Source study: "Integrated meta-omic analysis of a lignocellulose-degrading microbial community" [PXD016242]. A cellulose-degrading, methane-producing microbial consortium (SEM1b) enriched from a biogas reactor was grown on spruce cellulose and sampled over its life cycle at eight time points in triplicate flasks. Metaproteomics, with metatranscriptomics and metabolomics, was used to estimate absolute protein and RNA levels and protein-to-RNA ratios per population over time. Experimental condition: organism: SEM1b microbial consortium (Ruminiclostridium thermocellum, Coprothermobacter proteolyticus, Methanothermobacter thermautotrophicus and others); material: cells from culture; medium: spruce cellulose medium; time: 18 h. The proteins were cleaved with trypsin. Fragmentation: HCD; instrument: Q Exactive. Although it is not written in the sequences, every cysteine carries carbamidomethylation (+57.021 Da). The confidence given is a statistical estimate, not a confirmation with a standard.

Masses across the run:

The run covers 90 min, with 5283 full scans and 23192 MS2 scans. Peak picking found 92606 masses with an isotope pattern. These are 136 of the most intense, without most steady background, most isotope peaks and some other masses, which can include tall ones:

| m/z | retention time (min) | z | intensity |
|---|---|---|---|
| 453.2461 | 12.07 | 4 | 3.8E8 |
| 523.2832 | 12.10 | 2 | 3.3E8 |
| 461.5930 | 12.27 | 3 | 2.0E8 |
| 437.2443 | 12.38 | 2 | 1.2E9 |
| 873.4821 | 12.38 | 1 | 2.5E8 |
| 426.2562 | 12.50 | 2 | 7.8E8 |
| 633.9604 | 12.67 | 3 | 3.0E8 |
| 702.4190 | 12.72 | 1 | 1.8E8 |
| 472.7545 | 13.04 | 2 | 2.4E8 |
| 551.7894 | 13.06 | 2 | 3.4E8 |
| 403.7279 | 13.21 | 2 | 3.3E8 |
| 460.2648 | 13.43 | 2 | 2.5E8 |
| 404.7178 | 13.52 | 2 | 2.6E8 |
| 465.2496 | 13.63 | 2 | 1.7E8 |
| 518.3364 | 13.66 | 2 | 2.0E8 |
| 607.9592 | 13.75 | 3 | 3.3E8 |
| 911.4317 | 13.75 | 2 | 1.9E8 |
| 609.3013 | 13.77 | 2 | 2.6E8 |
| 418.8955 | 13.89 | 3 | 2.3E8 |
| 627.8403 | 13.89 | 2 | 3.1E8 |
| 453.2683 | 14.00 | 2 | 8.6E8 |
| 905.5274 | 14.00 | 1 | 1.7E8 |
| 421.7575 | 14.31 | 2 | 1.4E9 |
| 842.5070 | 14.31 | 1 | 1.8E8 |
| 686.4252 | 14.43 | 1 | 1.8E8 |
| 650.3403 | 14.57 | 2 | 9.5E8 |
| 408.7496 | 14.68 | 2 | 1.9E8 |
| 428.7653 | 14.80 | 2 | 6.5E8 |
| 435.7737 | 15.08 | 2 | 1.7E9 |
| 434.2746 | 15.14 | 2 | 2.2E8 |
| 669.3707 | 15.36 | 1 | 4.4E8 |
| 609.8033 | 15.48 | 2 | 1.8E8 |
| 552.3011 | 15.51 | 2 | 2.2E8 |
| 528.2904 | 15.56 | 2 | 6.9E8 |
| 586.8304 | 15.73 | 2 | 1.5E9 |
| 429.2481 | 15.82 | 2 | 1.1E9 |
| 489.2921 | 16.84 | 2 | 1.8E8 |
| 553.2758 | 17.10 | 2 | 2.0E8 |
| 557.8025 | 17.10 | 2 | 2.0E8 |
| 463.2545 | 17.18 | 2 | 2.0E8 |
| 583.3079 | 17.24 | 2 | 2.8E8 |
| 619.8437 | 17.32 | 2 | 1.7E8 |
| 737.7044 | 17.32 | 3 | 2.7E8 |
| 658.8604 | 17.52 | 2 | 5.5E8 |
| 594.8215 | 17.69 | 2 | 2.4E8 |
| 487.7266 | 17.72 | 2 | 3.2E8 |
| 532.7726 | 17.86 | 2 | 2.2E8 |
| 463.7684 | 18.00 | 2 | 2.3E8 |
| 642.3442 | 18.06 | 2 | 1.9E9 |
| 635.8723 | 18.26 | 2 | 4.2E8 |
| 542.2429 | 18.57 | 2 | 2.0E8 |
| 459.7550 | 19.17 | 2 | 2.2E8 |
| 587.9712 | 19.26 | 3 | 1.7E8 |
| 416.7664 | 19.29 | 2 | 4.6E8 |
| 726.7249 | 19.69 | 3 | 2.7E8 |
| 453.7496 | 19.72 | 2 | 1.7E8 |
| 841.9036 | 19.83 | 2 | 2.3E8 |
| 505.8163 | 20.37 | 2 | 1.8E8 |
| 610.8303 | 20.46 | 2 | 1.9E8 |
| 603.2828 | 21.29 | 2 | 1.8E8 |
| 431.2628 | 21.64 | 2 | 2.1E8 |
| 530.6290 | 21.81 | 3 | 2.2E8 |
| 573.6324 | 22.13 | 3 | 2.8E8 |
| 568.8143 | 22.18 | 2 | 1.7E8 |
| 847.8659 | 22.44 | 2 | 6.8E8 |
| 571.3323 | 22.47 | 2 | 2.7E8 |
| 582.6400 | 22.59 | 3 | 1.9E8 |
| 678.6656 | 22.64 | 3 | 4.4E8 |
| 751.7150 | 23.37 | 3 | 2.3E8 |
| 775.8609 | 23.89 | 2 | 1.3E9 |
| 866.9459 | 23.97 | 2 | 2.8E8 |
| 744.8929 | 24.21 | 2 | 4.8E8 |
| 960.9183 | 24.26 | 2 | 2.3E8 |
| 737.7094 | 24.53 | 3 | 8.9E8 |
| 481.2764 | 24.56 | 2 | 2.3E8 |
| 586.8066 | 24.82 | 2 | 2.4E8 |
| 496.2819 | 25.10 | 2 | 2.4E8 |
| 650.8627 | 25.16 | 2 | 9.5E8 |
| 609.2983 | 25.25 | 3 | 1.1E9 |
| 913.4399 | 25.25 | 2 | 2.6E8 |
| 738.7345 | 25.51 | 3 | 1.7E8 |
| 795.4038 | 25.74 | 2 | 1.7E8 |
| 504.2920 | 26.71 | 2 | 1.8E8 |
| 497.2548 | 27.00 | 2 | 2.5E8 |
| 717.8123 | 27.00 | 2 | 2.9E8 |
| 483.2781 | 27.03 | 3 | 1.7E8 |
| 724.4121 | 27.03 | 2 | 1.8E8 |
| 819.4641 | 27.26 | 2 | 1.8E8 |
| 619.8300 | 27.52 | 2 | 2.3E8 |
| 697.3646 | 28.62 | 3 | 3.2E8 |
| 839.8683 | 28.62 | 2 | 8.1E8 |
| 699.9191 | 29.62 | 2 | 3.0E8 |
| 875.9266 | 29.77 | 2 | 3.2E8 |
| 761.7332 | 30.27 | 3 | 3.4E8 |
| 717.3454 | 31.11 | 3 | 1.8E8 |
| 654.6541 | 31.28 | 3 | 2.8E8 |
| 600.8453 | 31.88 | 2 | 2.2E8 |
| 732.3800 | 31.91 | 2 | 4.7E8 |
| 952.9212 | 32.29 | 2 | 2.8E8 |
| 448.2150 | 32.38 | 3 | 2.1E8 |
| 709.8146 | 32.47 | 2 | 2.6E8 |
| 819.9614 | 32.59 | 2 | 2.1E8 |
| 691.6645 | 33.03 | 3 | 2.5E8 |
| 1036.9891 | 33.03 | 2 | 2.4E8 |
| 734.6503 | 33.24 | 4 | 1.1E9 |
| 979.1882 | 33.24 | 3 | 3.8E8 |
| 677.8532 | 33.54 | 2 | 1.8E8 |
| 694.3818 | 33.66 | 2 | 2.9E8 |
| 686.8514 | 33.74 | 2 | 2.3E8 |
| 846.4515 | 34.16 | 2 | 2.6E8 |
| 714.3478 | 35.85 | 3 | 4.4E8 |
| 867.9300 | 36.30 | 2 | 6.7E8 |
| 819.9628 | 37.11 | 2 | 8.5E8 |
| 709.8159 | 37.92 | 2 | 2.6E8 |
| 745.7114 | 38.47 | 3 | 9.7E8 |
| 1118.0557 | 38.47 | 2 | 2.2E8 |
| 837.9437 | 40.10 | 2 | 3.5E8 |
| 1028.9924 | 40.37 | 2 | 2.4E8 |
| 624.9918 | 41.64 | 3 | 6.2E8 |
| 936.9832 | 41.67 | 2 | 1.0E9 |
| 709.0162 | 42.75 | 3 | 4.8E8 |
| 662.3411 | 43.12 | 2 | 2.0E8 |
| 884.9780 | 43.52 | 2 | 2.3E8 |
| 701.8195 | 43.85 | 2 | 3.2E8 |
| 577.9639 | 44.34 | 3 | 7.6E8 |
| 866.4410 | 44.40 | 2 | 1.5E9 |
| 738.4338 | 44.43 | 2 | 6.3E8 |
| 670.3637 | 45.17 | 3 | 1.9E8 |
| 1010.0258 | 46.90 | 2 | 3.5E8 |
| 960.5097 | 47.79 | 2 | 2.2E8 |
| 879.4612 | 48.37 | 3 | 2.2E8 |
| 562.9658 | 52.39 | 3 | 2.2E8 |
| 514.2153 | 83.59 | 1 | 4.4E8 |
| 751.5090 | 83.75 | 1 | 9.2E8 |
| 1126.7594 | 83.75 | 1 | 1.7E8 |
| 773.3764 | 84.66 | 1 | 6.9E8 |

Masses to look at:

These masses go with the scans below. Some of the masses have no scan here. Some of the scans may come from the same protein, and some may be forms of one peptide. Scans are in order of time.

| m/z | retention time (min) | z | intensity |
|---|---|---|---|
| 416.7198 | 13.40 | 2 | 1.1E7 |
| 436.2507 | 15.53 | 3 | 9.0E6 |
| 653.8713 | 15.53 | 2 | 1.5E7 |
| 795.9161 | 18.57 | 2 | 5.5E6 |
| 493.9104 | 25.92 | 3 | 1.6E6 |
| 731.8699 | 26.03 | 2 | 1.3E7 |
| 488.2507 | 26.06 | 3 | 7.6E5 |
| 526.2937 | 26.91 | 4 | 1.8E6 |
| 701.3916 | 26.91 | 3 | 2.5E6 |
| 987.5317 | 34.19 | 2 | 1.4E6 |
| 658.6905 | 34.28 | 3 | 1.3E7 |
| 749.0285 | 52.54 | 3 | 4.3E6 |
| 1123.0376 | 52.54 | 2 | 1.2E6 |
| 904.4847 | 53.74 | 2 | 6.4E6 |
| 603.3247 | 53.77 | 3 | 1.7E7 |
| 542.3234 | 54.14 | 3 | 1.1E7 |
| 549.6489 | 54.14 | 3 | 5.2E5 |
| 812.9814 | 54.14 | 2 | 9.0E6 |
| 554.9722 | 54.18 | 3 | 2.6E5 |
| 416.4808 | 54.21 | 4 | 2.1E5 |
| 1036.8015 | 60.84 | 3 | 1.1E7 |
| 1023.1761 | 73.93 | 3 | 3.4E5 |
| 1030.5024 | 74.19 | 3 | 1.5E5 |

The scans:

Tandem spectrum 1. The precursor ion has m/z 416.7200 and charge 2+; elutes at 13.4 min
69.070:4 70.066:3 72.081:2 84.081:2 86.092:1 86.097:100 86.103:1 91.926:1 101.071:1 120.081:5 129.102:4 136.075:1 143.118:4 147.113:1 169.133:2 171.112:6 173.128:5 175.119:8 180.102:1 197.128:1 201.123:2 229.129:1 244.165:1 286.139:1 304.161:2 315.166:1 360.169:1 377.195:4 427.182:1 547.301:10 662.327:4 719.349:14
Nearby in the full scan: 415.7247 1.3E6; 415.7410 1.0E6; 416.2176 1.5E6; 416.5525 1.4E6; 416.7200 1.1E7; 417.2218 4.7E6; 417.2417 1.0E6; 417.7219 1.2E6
Sequence: IGDGIMAR (99%)
From: Homoserine dehydrogenase (Cthe_1376, A3DF79, Acetivibrio thermocellus)
Peaks accounted for: imm L/I 86.10; y7 719.35; y5 547.30; y1 175.12; b2 171.11; y6 662.33; a2 143.12; y3 377.20; b3 286.14; y3-NH3 360.17; y2-NH3 229.13

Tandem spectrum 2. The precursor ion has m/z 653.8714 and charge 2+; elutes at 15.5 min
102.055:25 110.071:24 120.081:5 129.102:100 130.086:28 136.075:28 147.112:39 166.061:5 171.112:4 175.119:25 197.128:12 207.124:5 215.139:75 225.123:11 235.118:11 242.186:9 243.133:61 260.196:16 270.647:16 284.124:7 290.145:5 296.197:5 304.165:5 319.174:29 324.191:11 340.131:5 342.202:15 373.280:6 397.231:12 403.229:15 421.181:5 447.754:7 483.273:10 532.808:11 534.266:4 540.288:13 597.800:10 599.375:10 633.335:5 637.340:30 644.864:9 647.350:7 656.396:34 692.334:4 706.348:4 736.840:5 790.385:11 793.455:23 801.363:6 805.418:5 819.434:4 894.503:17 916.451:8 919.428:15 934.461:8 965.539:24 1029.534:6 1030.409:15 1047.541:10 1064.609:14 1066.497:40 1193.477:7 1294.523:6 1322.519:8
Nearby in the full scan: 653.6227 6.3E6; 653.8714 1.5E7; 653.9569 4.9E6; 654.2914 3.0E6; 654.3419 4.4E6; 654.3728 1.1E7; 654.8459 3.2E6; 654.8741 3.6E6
Sequence: ELVATHGPELLK (99%)
From: Homoserine dehydrogenase (Cthe_1376, A3DF79, Acetivibrio thermocellus)
Peaks accounted for: y1-H2O 129.10; a2 215.14; b2 243.13; y1 147.11; y6 656.40; y1-NH3 130.09; a1 102.06; y9 965.54; imm H 110.07; y7 793.46; y8 894.50; y2 260.20; b3 342.20; y10 1064.61; y7²⁺ 397.23; y10²⁺ 532.81; b3-H2O 324.19; b2-H2O 225.12; y9²⁺ 483.27; y5 599.38; b10 1047.54; y2-H2O 242.19; precursor-H2O²⁺ 644.86; b9 934.46; b9-H2O 916.45; GPE internal 284.12; y8²⁺ 447.75; y3 373.28; b10-H2O 1029.53; b6-H2O 633.34; b8 805.42; HGPE internal 421.18; VA internal 171.11

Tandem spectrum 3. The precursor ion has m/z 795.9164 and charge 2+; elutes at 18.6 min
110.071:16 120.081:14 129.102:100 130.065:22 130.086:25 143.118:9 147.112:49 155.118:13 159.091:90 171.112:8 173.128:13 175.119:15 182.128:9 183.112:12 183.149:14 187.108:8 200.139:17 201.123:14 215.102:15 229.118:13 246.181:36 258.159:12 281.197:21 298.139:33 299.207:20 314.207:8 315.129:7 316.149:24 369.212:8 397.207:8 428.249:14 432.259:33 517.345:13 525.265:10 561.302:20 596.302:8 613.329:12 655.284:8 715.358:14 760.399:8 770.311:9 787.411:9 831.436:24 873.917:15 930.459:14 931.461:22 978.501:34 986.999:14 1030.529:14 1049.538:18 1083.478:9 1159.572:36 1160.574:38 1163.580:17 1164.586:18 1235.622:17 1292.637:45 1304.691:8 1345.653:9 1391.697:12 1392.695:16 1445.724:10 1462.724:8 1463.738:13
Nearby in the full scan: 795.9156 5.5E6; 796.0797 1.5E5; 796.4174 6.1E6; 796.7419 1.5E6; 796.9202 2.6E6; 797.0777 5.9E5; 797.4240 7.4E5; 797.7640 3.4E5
Sequence: KAVENAFGNVEWVK (99%)
From: Homoserine dehydrogenase (Cthe_1376, A3DF79, Acetivibrio thermocellus)
Peaks accounted for: y1-H2O 129.10; imm W 159.09; y1 147.11; b11 13C 1160.57; b11 1159.57; y2 246.18; y8 978.50; y3 432.26; y1-NH3 130.09; y7 831.44; b9 931.46; b3-H2O 281.20; b3 299.21; y4 561.30; y9 1049.54; y10 13C 1164.59; b2 200.14; y10 1163.58; y12 13C 1392.70; VE-CO internal 201.12; imm F 120.08; b4 428.25; b10 1030.53; VE internal 229.12; y13 13C 1463.74; b6 613.33; y12 1391.70; b2-NH3 183.11; b12 1345.65; b2-H2O 182.13; AV-CO internal 143.12; b7 760.40; y13 1462.72; b6-NH3 596.30; AV internal 171.11; ENA internal 315.13

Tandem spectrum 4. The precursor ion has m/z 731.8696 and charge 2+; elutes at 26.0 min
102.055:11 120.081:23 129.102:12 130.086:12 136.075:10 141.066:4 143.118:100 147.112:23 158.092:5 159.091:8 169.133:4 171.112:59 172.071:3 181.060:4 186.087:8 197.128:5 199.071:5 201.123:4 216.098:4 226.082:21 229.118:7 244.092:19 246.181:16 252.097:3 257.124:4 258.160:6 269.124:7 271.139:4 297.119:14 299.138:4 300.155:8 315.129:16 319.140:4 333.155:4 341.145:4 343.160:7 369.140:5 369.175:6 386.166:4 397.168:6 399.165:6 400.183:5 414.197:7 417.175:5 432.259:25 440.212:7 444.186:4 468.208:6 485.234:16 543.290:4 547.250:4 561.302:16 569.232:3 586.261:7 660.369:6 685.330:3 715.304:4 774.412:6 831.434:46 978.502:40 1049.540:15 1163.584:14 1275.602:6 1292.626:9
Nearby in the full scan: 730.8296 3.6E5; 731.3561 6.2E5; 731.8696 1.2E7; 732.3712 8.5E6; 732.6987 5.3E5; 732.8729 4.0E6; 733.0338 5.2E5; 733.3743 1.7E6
Relative to scan 3, the neutral mass is about 128.09 Da lighter. The peaks in common include that scan's y1, y2, y3, y4, y7, y8, y9 and y10. Moved by the same mass: that scan's b3 to 171.11 (b2 here), b4 to 300.16 (b3 here), b6 to 485.23 (b5 here).
Sequence: AVENAFGNVEWVK (99%)
From: Homoserine dehydrogenase (Cthe_1376, A3DF79, Acetivibrio thermocellus)
Peaks accounted for: a2 143.12; b2 171.11; y7 831.43; y8 978.50; y3 432.26; imm F 120.08; y1 147.11; EN-H2O internal 226.08; EN internal 244.09; y2 246.18; y4 561.30; b5 485.23; ENA internal 315.13; y9 1049.54; ENA-H2O internal 297.12; y10 1163.58; y1-H2O 129.10; y1-NH3 130.09; imm E 102.06; y11 1292.63; imm W 159.09; b3 300.16; NA internal 186.09; VE internal 229.12; b4 414.20; VEN internal 343.16; y5 660.37; y11-NH3 1275.60; y6 774.41; b4-NH3 397.17; b5-NH3 468.21; NA-CO internal 158.09; GNVE internal 400.18; VE-CO internal 201.12; FGN internal 319.14; GNV internal 271.14; y4-H2O 543.29; EN-CO internal 216.10; NAF internal 333.16; GN internal 172.07

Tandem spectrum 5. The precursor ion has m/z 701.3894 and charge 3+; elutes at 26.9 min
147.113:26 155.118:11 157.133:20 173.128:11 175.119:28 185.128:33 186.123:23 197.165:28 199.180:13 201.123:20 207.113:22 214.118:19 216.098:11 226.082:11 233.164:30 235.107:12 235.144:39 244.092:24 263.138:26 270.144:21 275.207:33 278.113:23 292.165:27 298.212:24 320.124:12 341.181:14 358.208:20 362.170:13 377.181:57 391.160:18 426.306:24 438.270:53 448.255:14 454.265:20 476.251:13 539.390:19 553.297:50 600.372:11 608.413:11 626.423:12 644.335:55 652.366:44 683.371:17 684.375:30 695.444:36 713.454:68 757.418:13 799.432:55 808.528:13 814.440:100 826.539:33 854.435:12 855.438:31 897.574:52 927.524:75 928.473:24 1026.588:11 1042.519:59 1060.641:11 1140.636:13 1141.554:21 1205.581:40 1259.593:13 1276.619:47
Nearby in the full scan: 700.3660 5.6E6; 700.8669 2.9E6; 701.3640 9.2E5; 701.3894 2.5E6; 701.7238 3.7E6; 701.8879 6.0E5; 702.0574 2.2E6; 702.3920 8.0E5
Sequence: KIAILSSIAYNEFVDYKK (99%)
From: Homoserine dehydrogenase (Cthe_1376, A3DF79, Acetivibrio thermocellus)
Peaks accounted for: b7 713.45; y8 1042.52; y6 799.43; y3 438.27; b9 897.57; y4 553.30; y10 1276.62; y5 652.37; y9 1205.58; b7-H2O 695.44; y2 275.21; IA internal 185.13; b8 826.54; YK internal 292.17; y1 147.11; NE internal 244.09; IAI internal 298.21; y7 928.47; b4 426.31; YN internal 278.11; AY-CO internal 207.11; LS internal 201.12; IA-CO internal 157.13; b5 539.39; NEF internal 391.16; FVD internal 362.17; b8-H2O 808.53; y10-NH3 1259.59; b6 626.42; AY internal 235.11; b6-H2O 608.41; LS-CO internal 173.13; NE-CO internal 216.10; NE-H2O internal 226.08; b10 1060.64

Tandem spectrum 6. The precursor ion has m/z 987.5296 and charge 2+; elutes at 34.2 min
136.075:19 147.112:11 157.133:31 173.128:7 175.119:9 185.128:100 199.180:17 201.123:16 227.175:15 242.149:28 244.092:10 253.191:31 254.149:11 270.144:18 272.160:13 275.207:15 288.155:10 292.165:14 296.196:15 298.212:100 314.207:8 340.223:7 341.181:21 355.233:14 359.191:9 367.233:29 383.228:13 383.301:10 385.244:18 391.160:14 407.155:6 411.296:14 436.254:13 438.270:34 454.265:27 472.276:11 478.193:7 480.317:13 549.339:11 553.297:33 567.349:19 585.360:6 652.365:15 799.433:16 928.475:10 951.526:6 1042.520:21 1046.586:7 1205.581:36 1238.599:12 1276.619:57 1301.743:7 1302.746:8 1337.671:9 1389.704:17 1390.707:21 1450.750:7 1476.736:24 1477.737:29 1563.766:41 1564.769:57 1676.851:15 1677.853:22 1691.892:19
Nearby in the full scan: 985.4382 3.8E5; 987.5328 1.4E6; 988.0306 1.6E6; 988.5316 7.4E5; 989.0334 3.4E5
Compared with scan 5, the neutral mass is about 128.10 Da lighter. Recurring here: that scan's y3, y4, y5, y6, y7, y8, y9 and y10. Shifted by that mass: scan 5's b4 to 298.21 (b3 here), b5 to 411.30 (b4 here), b7 to 585.36 (b6 here).
Sequence: IAILSSIAYNEFVDYKK (99%)
From: Homoserine dehydrogenase (Cthe_1376, A3DF79, Acetivibrio thermocellus)
Peaks accounted for: b2 185.13; b3 298.21; y10 1276.62; y13 13C 1564.77; y13 1563.77; y9 1205.58; y3 438.27; y4 553.30; a2 157.13; y12 13C 1477.74; y12 1476.74; y14 13C 1677.85; y11 13C 1390.71; y8 1042.52; b6-H2O 567.35; imm Y 136.08; AILS internal 385.24; LSS-H2O internal 270.14; y11 1389.70; IL-CO internal 199.18; y6 799.43; LS internal 201.12; IL internal 227.18; y14 1676.85; ILS-H2O internal 296.20; y5 652.37; y2 275.21; NEF internal 391.16; YK internal 292.17; b4 411.30; b5-H2O 480.32; SIA internal 272.16; SIA-H2O internal 254.15; y1 147.11; y7 928.48; LSS internal 288.16; a4 383.30; NE internal 244.09; SSIA internal 359.19; ILS internal 314.21; b10 1046.59; AYNE internal 478.19; LS-CO internal 173.13; b6 585.36; YNE internal 407.16

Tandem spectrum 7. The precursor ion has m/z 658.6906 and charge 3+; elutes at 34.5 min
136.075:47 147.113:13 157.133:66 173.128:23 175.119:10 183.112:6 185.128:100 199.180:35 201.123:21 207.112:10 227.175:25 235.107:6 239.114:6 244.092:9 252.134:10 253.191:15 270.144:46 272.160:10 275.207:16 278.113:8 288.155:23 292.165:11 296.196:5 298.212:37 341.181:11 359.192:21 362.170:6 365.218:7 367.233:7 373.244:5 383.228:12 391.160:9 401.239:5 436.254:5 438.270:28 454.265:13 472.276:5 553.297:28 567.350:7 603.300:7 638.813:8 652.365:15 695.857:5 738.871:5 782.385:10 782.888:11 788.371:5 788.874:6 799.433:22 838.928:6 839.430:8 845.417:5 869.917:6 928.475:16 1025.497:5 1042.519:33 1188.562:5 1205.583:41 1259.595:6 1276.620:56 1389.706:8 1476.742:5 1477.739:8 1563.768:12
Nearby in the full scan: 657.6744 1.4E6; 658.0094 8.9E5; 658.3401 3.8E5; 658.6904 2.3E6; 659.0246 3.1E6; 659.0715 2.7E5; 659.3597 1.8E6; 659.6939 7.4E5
Same neutral mass as scan 6, in a different charge state and at about the same time. Shared peaks include that scan's y6, y7, y8, y9, y10, y11, y12 and y13.
Sequence: IAILSSIAYNEFVDYKK (99%)
From: Homoserine dehydrogenase (Cthe_1376, A3DF79, Acetivibrio thermocellus)
Peaks accounted for: b2 185.13; a2 157.13; y10 1276.62; imm Y 136.08; LSS-H2O internal 270.14; y9 1205.58; b3 298.21; IL-CO internal 199.18; y8 1042.52; y3 438.27; y4 553.30; IL internal 227.18; LSS internal 288.16; LS-CO internal 173.13; y6 799.43; SSIA internal 359.19; LS internal 201.12; y7 928.48; y2 275.21; y5 652.37; y1 147.11; y13 1563.77; YK internal 292.17; y13²⁺ 13C 782.89; SIA internal 272.16; AY-CO internal 207.11; y13²⁺ 782.39; NEF internal 391.16; NE internal 244.09; y10²⁺ 638.81; y12 13C 1477.74; YN internal 278.11; y11 1389.71; y14²⁺ 13C 839.43; b6-H2O 567.35; y9²⁺ 603.30; y14²⁺ 838.93; AY internal 235.11; y10-NH3 1259.60; FVD internal 362.17; LS-H2O internal 183.11; y12²⁺ 738.87; y9-NH3 1188.56; y12 1476.74; y8-NH3 1025.50; ILSS internal 401.24

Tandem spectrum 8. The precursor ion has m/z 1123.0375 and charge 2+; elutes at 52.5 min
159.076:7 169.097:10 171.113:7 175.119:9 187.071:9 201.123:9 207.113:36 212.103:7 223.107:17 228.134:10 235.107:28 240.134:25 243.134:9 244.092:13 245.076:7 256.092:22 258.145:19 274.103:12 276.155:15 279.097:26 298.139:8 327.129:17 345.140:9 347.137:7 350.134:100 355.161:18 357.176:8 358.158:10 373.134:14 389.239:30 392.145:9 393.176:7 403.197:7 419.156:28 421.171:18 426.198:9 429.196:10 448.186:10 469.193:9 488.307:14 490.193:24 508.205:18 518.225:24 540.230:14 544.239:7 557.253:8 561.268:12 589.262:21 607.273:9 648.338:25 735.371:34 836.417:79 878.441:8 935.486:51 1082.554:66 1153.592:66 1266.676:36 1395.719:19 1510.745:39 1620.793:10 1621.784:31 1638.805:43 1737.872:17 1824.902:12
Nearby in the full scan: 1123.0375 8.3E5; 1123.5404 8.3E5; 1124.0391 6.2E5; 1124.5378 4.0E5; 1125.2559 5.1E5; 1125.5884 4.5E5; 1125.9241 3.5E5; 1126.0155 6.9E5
Sequence: AYDASVQDELAFVTSCVLEK (99%)
From: Homoserine dehydrogenase (Cthe_1376, A3DF79, Acetivibrio thermocellus)
Peaks accounted for: b3 350.13; y7 836.42; y9 1082.55; y10 1153.59; y8 935.49; y14 1638.81; y13 1510.75; a2 207.11; y11 1266.68; y6 735.37; y14-NH3 1621.78; y3 389.24; b2 235.11; YD internal 279.10; y5 648.34; b5-H2O 490.19; DAS-H2O internal 256.09; b6-H2O 589.26; y2-H2O 258.15; y12 1395.72; b5 508.21; b4 421.17; y15 1737.87; y2 276.16; QDE internal 373.13; y4 488.31; QD internal 244.09; DAS internal 274.10; y16 1824.90; DELA internal 429.20; VQ internal 228.13; VTSC internal 448.19; y14-H2O 1620.79; DEL internal 358.16; b6 607.27; EL internal 243.13; VT internal 201.12; DA internal 187.07; DE internal 245.08; a4 393.18; SCV internal 347.14; AS internal 159.08

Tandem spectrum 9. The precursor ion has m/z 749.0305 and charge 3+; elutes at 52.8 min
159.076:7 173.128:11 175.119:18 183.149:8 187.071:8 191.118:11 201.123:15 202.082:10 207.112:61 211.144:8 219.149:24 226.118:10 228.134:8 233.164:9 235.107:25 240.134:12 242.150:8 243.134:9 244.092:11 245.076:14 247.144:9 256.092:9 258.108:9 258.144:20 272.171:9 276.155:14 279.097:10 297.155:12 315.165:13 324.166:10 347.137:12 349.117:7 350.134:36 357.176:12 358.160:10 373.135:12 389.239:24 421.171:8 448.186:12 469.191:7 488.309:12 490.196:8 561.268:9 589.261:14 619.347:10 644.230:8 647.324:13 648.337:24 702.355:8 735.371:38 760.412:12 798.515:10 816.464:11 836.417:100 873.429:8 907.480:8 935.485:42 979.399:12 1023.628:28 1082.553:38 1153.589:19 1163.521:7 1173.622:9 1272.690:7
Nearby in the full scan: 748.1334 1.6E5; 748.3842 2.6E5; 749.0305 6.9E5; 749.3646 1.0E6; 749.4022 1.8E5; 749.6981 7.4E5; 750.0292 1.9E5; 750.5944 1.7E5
Same neutral mass as scan 8, in a different charge state and at about the same time. The peaks in common include that scan's y3, y4, y5, y6, y7, y8, y9 and y10.
Sequence: AYDASVQDELAFVTSCVLEK (99%)
From: Homoserine dehydrogenase (Cthe_1376, A3DF79, Acetivibrio thermocellus)
Peaks accounted for: y7 836.42; a2 207.11; y8 935.49; y6 735.37; y9 1082.55; b3 350.13; b2 235.11; FV-CO internal 219.15; y3 389.24; y5 648.34; y2-H2O 258.14; y10 1153.59; VT internal 201.12; y2 276.16; b6-H2O 589.26; DE internal 245.08; SVQ internal 315.17; VTSC internal 448.19; SCV internal 347.14; SVQ-H2O internal 297.16; y4 488.31; b9 979.40; QDE internal 373.14; QD internal 244.09; VT-CO internal 173.13; YD internal 279.10; DEL internal 358.16; FV internal 247.14; EL internal 243.13; VQ internal 228.13; DA internal 187.07; b4 421.17; b5-H2O 490.20; b11 1163.52; AS internal 159.08; TSC internal 349.12

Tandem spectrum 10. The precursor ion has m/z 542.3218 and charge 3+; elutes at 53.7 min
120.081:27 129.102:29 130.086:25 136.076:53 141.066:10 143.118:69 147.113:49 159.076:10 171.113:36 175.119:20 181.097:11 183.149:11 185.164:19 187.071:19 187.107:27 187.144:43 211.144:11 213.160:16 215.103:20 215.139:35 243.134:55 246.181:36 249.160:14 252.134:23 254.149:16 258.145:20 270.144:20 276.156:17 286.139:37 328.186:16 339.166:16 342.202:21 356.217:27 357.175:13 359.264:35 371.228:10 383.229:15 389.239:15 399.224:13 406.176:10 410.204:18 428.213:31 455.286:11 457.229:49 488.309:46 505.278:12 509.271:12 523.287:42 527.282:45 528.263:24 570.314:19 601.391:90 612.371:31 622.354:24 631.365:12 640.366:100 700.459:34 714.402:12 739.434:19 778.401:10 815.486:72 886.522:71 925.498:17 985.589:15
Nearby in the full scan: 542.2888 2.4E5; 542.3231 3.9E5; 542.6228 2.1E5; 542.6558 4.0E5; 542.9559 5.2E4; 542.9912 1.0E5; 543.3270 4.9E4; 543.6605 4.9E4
Sequence: LPTASAVVADVIEIVK (99%)
From: Homoserine dehydrogenase (Cthe_1376, A3DF79, Acetivibrio thermocellus)
Peaks accounted for: b7 640.37; y5 601.39; y7 815.49; y8 886.52; DVIE internal 457.23; y1 147.11; y4 488.31; PTASAV internal 527.28; b6-H2O 523.29; VAD internal 286.14; y2 246.18; y3 359.26; y6 700.46; a7 612.37; PTASA internal 428.21; y1-H2O 129.10; IEI internal 356.22; y1-NH3 130.09; b7-H2O 622.35; PTA-H2O internal 252.13; VIE internal 342.20; PTA internal 270.14; SAV internal 258.15; b8 739.43; b10 925.50; DVI internal 328.19; y9 985.59; b4 383.23; ADVI internal 399.22; PTAS internal 357.18; VIEI internal 455.29; b2 211.14; a2 183.15

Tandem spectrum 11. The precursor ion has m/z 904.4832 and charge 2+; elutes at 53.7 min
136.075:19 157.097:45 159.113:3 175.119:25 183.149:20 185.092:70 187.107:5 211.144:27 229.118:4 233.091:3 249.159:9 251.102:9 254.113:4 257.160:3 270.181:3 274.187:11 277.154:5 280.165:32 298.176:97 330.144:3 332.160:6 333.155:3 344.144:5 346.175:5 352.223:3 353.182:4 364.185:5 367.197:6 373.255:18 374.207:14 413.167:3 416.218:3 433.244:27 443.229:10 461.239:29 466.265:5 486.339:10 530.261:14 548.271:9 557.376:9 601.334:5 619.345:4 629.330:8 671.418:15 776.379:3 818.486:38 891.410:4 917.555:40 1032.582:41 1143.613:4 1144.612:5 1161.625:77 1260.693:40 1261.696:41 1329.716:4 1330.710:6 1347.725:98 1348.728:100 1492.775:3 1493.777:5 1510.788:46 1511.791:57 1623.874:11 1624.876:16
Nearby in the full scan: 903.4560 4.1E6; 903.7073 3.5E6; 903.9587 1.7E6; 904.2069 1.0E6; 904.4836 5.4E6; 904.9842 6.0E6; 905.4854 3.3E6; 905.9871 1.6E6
Sequence: SPLYSVEDVFNAIVVR (99%)
From: Homoserine dehydrogenase (Cthe_1376, A3DF79, Acetivibrio thermocellus)
Peaks accounted for: y12 13C 1348.73; y12 1347.73; b3 298.18; y10 1161.63; b2 185.09; y13 13C 1511.79; y13 1510.79; a2 157.10; y9 1032.58; y11 13C 1261.70; y11 1260.69; y8 917.56; y7 818.49; b3-H2O 280.17; b4 461.24; PL internal 211.14; a4 433.24; y1 175.12; PL-CO internal 183.15; imm Y 136.08; y3 373.26; y14 13C 1624.88; y6 671.42; PLY internal 374.21; b5-H2O 530.26; y2 274.19; y14 1623.87; y4 486.34; b4-H2O 443.23; YS internal 251.10; LY-CO internal 249.16; b5 548.27; y5 557.38; b6-H2O 629.33; y12-H2O 13C 1330.71; LYS-H2O internal 346.18; y13-H2O 13C 1493.78; SV internal 187.11; LYS internal 364.19; y10-H2O 13C 1144.61; LY internal 277.15; VED internal 344.14; y10-H2O 1143.61; b8 891.41; y12-H2O 1329.72; VE internal 229.12; y13-H2O 1492.78; YS-H2O internal 233.09; FNA internal 333.16; b7 776.38; y2-NH3 257.16; SV-CO internal 159.11; a3 270.18

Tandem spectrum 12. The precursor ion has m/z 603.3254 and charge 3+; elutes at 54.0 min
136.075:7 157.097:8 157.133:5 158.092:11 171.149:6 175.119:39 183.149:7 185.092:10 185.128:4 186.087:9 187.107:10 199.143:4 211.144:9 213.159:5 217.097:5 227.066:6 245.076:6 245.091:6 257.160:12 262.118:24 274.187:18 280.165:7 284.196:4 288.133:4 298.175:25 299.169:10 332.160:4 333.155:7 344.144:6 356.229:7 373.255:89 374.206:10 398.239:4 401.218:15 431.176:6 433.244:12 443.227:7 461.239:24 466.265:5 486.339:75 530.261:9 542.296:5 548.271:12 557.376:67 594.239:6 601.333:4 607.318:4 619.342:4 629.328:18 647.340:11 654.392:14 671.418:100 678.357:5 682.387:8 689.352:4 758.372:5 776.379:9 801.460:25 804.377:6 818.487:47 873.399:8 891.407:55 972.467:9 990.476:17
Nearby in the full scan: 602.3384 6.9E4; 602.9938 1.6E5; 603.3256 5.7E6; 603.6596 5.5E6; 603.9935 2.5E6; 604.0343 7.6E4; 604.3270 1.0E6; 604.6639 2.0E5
The same neutral mass as scan 11, at another charge and at about the same time. The peaks in common include scan 11's b8, y1, y2, y3, y4, y5, y6 and y7.
Sequence: SPLYSVEDVFNAIVVR (99%)
From: Homoserine dehydrogenase (Cthe_1376, A3DF79, Acetivibrio thermocellus)
Peaks accounted for: y6 671.42; y3 373.26; y4 486.34; y5 557.38; b8 891.41; y7 818.49; y1 175.12; b3 298.18; y7-NH3 801.46; FN internal 262.12; b4 461.24; y2 274.19; b6-H2O 629.33; b9 990.48; y6-NH3 654.39; y2-NH3 257.16; a4 433.24; b5 548.27; b6 647.34; y1-NH3 158.09; NAI internal 299.17; SV internal 187.11; b2 185.09; PLY internal 374.21; PL internal 211.14; NA internal 186.09; b5-H2O 530.26; b7 776.38; b9-H2O 972.47; b8-H2O 873.40; a2 157.10; FNA internal 333.16; PL-CO internal 183.15; b4-H2O 443.23; imm Y 136.08; y3-NH3 356.23; b3-H2O 280.17; ED internal 245.08; VED internal 344.14; VV-CO internal 171.15; SVED internal 431.18; ED-H2O internal 227.07; AI-CO internal 157.13; b7-H2O 758.37; IV internal 213.16; VV internal 199.14; AI internal 185.13; NAIV internal 398.24; PLYSVE internal 689.35; AIV internal 284.20; a6 619.34

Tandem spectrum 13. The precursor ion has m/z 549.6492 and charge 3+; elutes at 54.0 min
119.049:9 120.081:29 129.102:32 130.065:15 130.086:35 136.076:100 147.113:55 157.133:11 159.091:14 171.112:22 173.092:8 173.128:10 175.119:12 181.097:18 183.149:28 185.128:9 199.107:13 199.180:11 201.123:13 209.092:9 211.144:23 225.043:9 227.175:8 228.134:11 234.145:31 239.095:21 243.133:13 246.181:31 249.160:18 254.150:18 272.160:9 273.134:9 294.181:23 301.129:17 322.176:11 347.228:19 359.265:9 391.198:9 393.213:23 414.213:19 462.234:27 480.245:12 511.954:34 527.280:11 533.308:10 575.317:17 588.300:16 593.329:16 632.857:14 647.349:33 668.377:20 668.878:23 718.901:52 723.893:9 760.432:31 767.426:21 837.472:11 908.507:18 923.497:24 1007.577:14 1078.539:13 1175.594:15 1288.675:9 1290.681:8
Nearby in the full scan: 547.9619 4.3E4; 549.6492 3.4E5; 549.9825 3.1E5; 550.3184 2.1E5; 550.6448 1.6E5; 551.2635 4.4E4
Compared with scan 10, the neutral mass is about 21.98 Da heavier. Shared peaks include that scan's b2, y1, y2 and y3. Moved by the same mass: scan 10's y7 to 837.47, y8 to 908.51, y9 to 1007.58.
Sequence: LPTASAVVADVIEIVK plus a sodium ion in place of a proton (+21.982 Da), site not determined (90%)
From: Homoserine dehydrogenase (Cthe_1376, A3DF79, Acetivibrio thermocellus)
Peaks accounted for: y1 147.11; y14²⁺ 718.90; y1-NH3 130.09; y15³⁺ 511.95; y1-H2O 129.10; y2 246.18; a2 183.15; b2 211.14; y13²⁺ 13C 668.88; b3-H2O 294.18; y15²⁺ 767.43; y13²⁺ 668.38; y8 908.51; y9 1007.58; y12²⁺ 632.86; y7 837.47; PTASAV internal 527.28; b13 1288.68; y3 359.27

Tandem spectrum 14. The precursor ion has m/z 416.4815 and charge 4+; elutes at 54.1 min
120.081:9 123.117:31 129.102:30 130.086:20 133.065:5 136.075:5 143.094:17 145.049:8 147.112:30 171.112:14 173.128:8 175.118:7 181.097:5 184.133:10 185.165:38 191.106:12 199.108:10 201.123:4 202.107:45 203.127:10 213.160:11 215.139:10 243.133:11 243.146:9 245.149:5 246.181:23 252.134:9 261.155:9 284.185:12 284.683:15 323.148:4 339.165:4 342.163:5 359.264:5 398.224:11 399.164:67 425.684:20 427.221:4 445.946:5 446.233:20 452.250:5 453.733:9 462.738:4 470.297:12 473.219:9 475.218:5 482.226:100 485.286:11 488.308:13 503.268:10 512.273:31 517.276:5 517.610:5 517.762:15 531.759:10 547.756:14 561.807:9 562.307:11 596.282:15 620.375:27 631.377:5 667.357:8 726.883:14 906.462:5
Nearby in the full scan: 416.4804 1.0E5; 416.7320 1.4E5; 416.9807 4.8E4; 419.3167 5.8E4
Compared with scan 10, the neutral mass is about 37.95 Da heavier. The peaks in common include that scan's y1, y2, y3 and y4.
Sequence: LPTASAVVADVIEIVK and a potassium ion in place of a proton (+37.956 Da), position not fixed by the fragments (90%)
From: Homoserine dehydrogenase (Cthe_1376, A3DF79, Acetivibrio thermocellus)
Peaks accounted for: y9²⁺ 512.27; y1 147.11; y1-H2O 129.10; y2 246.18; y1-NH3 130.09; y14²⁺ 726.88; y4 488.31; y4-H2O 470.30; y10²⁺ 13C 562.31; y9-H2O²⁺ 503.27; y10²⁺ 561.81; y8-H2O²⁺ 453.73; y13-H2O²⁺ 667.36; y3 359.26; b5-H2O 452.25; y8-H2O 906.46; y8²⁺ 462.74; y7²⁺ 427.22

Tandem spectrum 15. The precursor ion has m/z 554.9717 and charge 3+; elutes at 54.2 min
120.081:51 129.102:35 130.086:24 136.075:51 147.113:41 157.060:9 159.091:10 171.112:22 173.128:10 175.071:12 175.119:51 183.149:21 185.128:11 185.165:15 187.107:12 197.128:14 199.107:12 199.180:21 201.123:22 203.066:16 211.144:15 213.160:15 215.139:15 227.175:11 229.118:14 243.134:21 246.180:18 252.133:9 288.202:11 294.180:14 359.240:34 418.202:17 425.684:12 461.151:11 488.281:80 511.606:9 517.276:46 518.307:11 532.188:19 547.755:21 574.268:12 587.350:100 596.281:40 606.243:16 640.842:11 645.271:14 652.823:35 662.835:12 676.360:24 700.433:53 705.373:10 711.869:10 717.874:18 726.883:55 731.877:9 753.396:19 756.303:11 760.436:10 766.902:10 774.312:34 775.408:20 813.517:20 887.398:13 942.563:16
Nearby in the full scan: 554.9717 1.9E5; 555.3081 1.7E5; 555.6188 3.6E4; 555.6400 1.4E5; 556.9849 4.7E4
Sequence: LPTASAVVADVIEIVK plus a calcium ion in place of two protons (+37.947 Da), site not determined (40%)
From: Homoserine dehydrogenase (Cthe_1376, A3DF79, Acetivibrio thermocellus), if the peptide is right
Peaks accounted for: y14²⁺ 726.88; y15³⁺ 517.28; y1 147.11; y1-H2O 129.10; y13²⁺ 676.36; y1-NH3 130.09; a2 183.15; y15²⁺ 775.41; y14-H2O²⁺ 717.87; y2 246.18; b2 211.14; b3-H2O 294.18; y12²⁺ 640.84; y15-NH3²⁺ 766.90

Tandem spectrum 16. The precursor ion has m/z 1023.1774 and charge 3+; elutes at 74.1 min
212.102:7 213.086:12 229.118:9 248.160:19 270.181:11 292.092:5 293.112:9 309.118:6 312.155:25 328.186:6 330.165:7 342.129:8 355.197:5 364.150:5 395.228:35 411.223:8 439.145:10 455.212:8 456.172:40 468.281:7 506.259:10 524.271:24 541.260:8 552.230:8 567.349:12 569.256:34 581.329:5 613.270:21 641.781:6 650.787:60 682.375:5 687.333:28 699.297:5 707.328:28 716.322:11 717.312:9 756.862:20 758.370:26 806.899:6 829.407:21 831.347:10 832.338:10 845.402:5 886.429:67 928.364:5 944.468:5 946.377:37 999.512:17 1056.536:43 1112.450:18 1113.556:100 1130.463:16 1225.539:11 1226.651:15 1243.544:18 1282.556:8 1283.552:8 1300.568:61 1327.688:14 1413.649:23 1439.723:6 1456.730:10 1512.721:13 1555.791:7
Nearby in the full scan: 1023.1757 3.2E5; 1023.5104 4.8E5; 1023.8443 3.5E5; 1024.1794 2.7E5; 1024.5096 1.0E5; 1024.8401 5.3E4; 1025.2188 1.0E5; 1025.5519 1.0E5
Sequence: NPDEIFDDPSIGIVVETIGGIGAAYEFTK (99%)
From: Homoserine dehydrogenase (Cthe_1376, A3DF79, Acetivibrio thermocellus)
Peaks accounted for: y11 1113.56; y8 886.43; b12 1300.57; y10 1056.54; b4 456.17; b8 946.38; y3 395.23; b5 569.26; y5 687.33; y6 758.37; VET-H2O internal 312.16; y4 524.27; b13 1413.65; y7 829.41; y2 248.16; b10-H2O 1112.45; b11 1243.54; y9 999.51; b10 1130.46; y12 1226.65; y13 1327.69; b14 1512.72; PD internal 213.09; PSIGIV internal 567.35; b6 716.32; b11-H2O 1225.54; GIV internal 270.18; y14 1456.73; b4-NH3 439.15; y4-H2O 506.26; b7 831.35; VE internal 229.12; PDEIFD internal 717.31; YE internal 293.11; b12-H2O 13C 1283.55; PDEI internal 455.21; b5-NH3 552.23; a5 541.26; b12-H2O 1282.56; PDE internal 342.13; y15 1555.79; b2 212.10; PSIGI internal 468.28; VET internal 330.17; b3-H2O 309.12; VVE internal 328.19; b8-H2O 928.36; PSIG internal 355.20; AYE internal 364.15; b6-NH3 699.30

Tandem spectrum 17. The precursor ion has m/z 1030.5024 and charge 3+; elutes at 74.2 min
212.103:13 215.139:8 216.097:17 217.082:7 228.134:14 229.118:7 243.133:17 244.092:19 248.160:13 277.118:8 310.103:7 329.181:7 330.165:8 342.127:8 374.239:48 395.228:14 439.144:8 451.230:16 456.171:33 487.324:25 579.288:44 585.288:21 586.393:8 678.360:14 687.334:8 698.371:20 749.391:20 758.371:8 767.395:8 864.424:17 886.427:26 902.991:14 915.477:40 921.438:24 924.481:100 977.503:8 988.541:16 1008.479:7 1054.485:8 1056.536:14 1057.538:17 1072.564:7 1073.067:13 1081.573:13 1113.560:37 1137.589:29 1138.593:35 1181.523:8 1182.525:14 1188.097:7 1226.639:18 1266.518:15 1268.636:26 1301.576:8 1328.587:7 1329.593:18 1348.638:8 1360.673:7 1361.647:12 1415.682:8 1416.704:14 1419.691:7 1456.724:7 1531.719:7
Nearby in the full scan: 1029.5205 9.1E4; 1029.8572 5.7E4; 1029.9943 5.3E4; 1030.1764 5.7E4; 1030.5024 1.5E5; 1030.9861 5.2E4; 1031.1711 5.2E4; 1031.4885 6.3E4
Sequence: NPDEIFDDPSIGIVVETIGGIGAAYEFTK + a sodium ion in place of a proton (+21.982 Da) (site open) (40%)
From: Homoserine dehydrogenase (Cthe_1376, A3DF79, Acetivibrio thermocellus), if the peptide is right
Peaks accounted for: y11 1113.56; b4 456.17; y8 886.43; y12 1226.64; y10 13C 1057.54; y3 395.23; y10 1056.54; y2 248.16; b2 212.10; y5 687.33; b4-NH3 439.14; y6 758.37; y14 1456.72; b3-NH3 310.10

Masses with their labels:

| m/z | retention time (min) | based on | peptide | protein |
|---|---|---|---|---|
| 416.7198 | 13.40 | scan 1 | IGDGIMAR | Homoserine dehydrogenase (A3DF79) |
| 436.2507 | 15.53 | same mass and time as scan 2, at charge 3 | ELVATHGPELLK | Homoserine dehydrogenase (A3DF79) |
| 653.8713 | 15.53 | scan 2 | ELVATHGPELLK | Homoserine dehydrogenase (A3DF79) |
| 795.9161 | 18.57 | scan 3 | KAVENAFGNVEWVK | Homoserine dehydrogenase (A3DF79) |
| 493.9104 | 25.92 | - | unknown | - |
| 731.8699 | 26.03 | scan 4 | AVENAFGNVEWVK | Homoserine dehydrogenase (A3DF79) |
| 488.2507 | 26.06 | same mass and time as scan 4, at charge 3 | AVENAFGNVEWVK | Homoserine dehydrogenase (A3DF79) |
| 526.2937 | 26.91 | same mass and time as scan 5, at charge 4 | KIAILSSIAYNEFVDYKK | Homoserine dehydrogenase (A3DF79) |
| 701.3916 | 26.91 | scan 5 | KIAILSSIAYNEFVDYKK | Homoserine dehydrogenase (A3DF79) |
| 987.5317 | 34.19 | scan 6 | IAILSSIAYNEFVDYKK | Homoserine dehydrogenase (A3DF79) |
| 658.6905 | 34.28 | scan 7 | IAILSSIAYNEFVDYKK | Homoserine dehydrogenase (A3DF79) |
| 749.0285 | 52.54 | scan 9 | AYDASVQDELAFVTSCVLEK | Homoserine dehydrogenase (A3DF79) |
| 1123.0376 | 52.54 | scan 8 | AYDASVQDELAFVTSCVLEK | Homoserine dehydrogenase (A3DF79) |
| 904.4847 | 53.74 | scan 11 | SPLYSVEDVFNAIVVR | Homoserine dehydrogenase (A3DF79) |
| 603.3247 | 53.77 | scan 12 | SPLYSVEDVFNAIVVR | Homoserine dehydrogenase (A3DF79) |
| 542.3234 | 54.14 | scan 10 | LPTASAVVADVIEIVK | Homoserine dehydrogenase (A3DF79) |
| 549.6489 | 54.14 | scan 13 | LPTASAVVADVIEIVK, carrying a sodium ion in place of a proton (+21.982 Da) at an undetermined site | Homoserine dehydrogenase (A3DF79) |
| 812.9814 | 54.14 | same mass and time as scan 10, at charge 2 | LPTASAVVADVIEIVK | Homoserine dehydrogenase (A3DF79) |
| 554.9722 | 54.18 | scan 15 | LPTASAVVADVIEIVK with a calcium ion in place of two protons (+37.947 Da); the site is not settled (only a guess) | Homoserine dehydrogenase (A3DF79), if the peptide is right |
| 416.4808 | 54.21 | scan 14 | LPTASAVVADVIEIVK with a potassium ion in place of a proton (+37.956 Da) (unlocalised) | Homoserine dehydrogenase (A3DF79) |
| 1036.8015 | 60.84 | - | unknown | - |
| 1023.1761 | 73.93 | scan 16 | NPDEIFDDPSIGIVVETIGGIGAAYEFTK | Homoserine dehydrogenase (A3DF79) |
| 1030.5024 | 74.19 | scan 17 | NPDEIFDDPSIGIVVETIGGIGAAYEFTK plus a sodium ion in place of a proton (+21.982 Da), site not determined (only a guess) | Homoserine dehydrogenase (A3DF79), if the peptide is right |

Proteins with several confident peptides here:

- Scans 1, 2, 3, 4, 5, 6, 7, 8, 9, 10, 11, 12, 13, 14 and 16: 10 peptides of Homoserine dehydrogenase (Cthe_1376, A3DF79, Acetivibrio thermocellus). These scans cover residues 58-86, 101-112, 200-217, 250-257, 267-282, 299-314 and 356-389 of its 415 residues. Scans 15 and 17 may belong here too.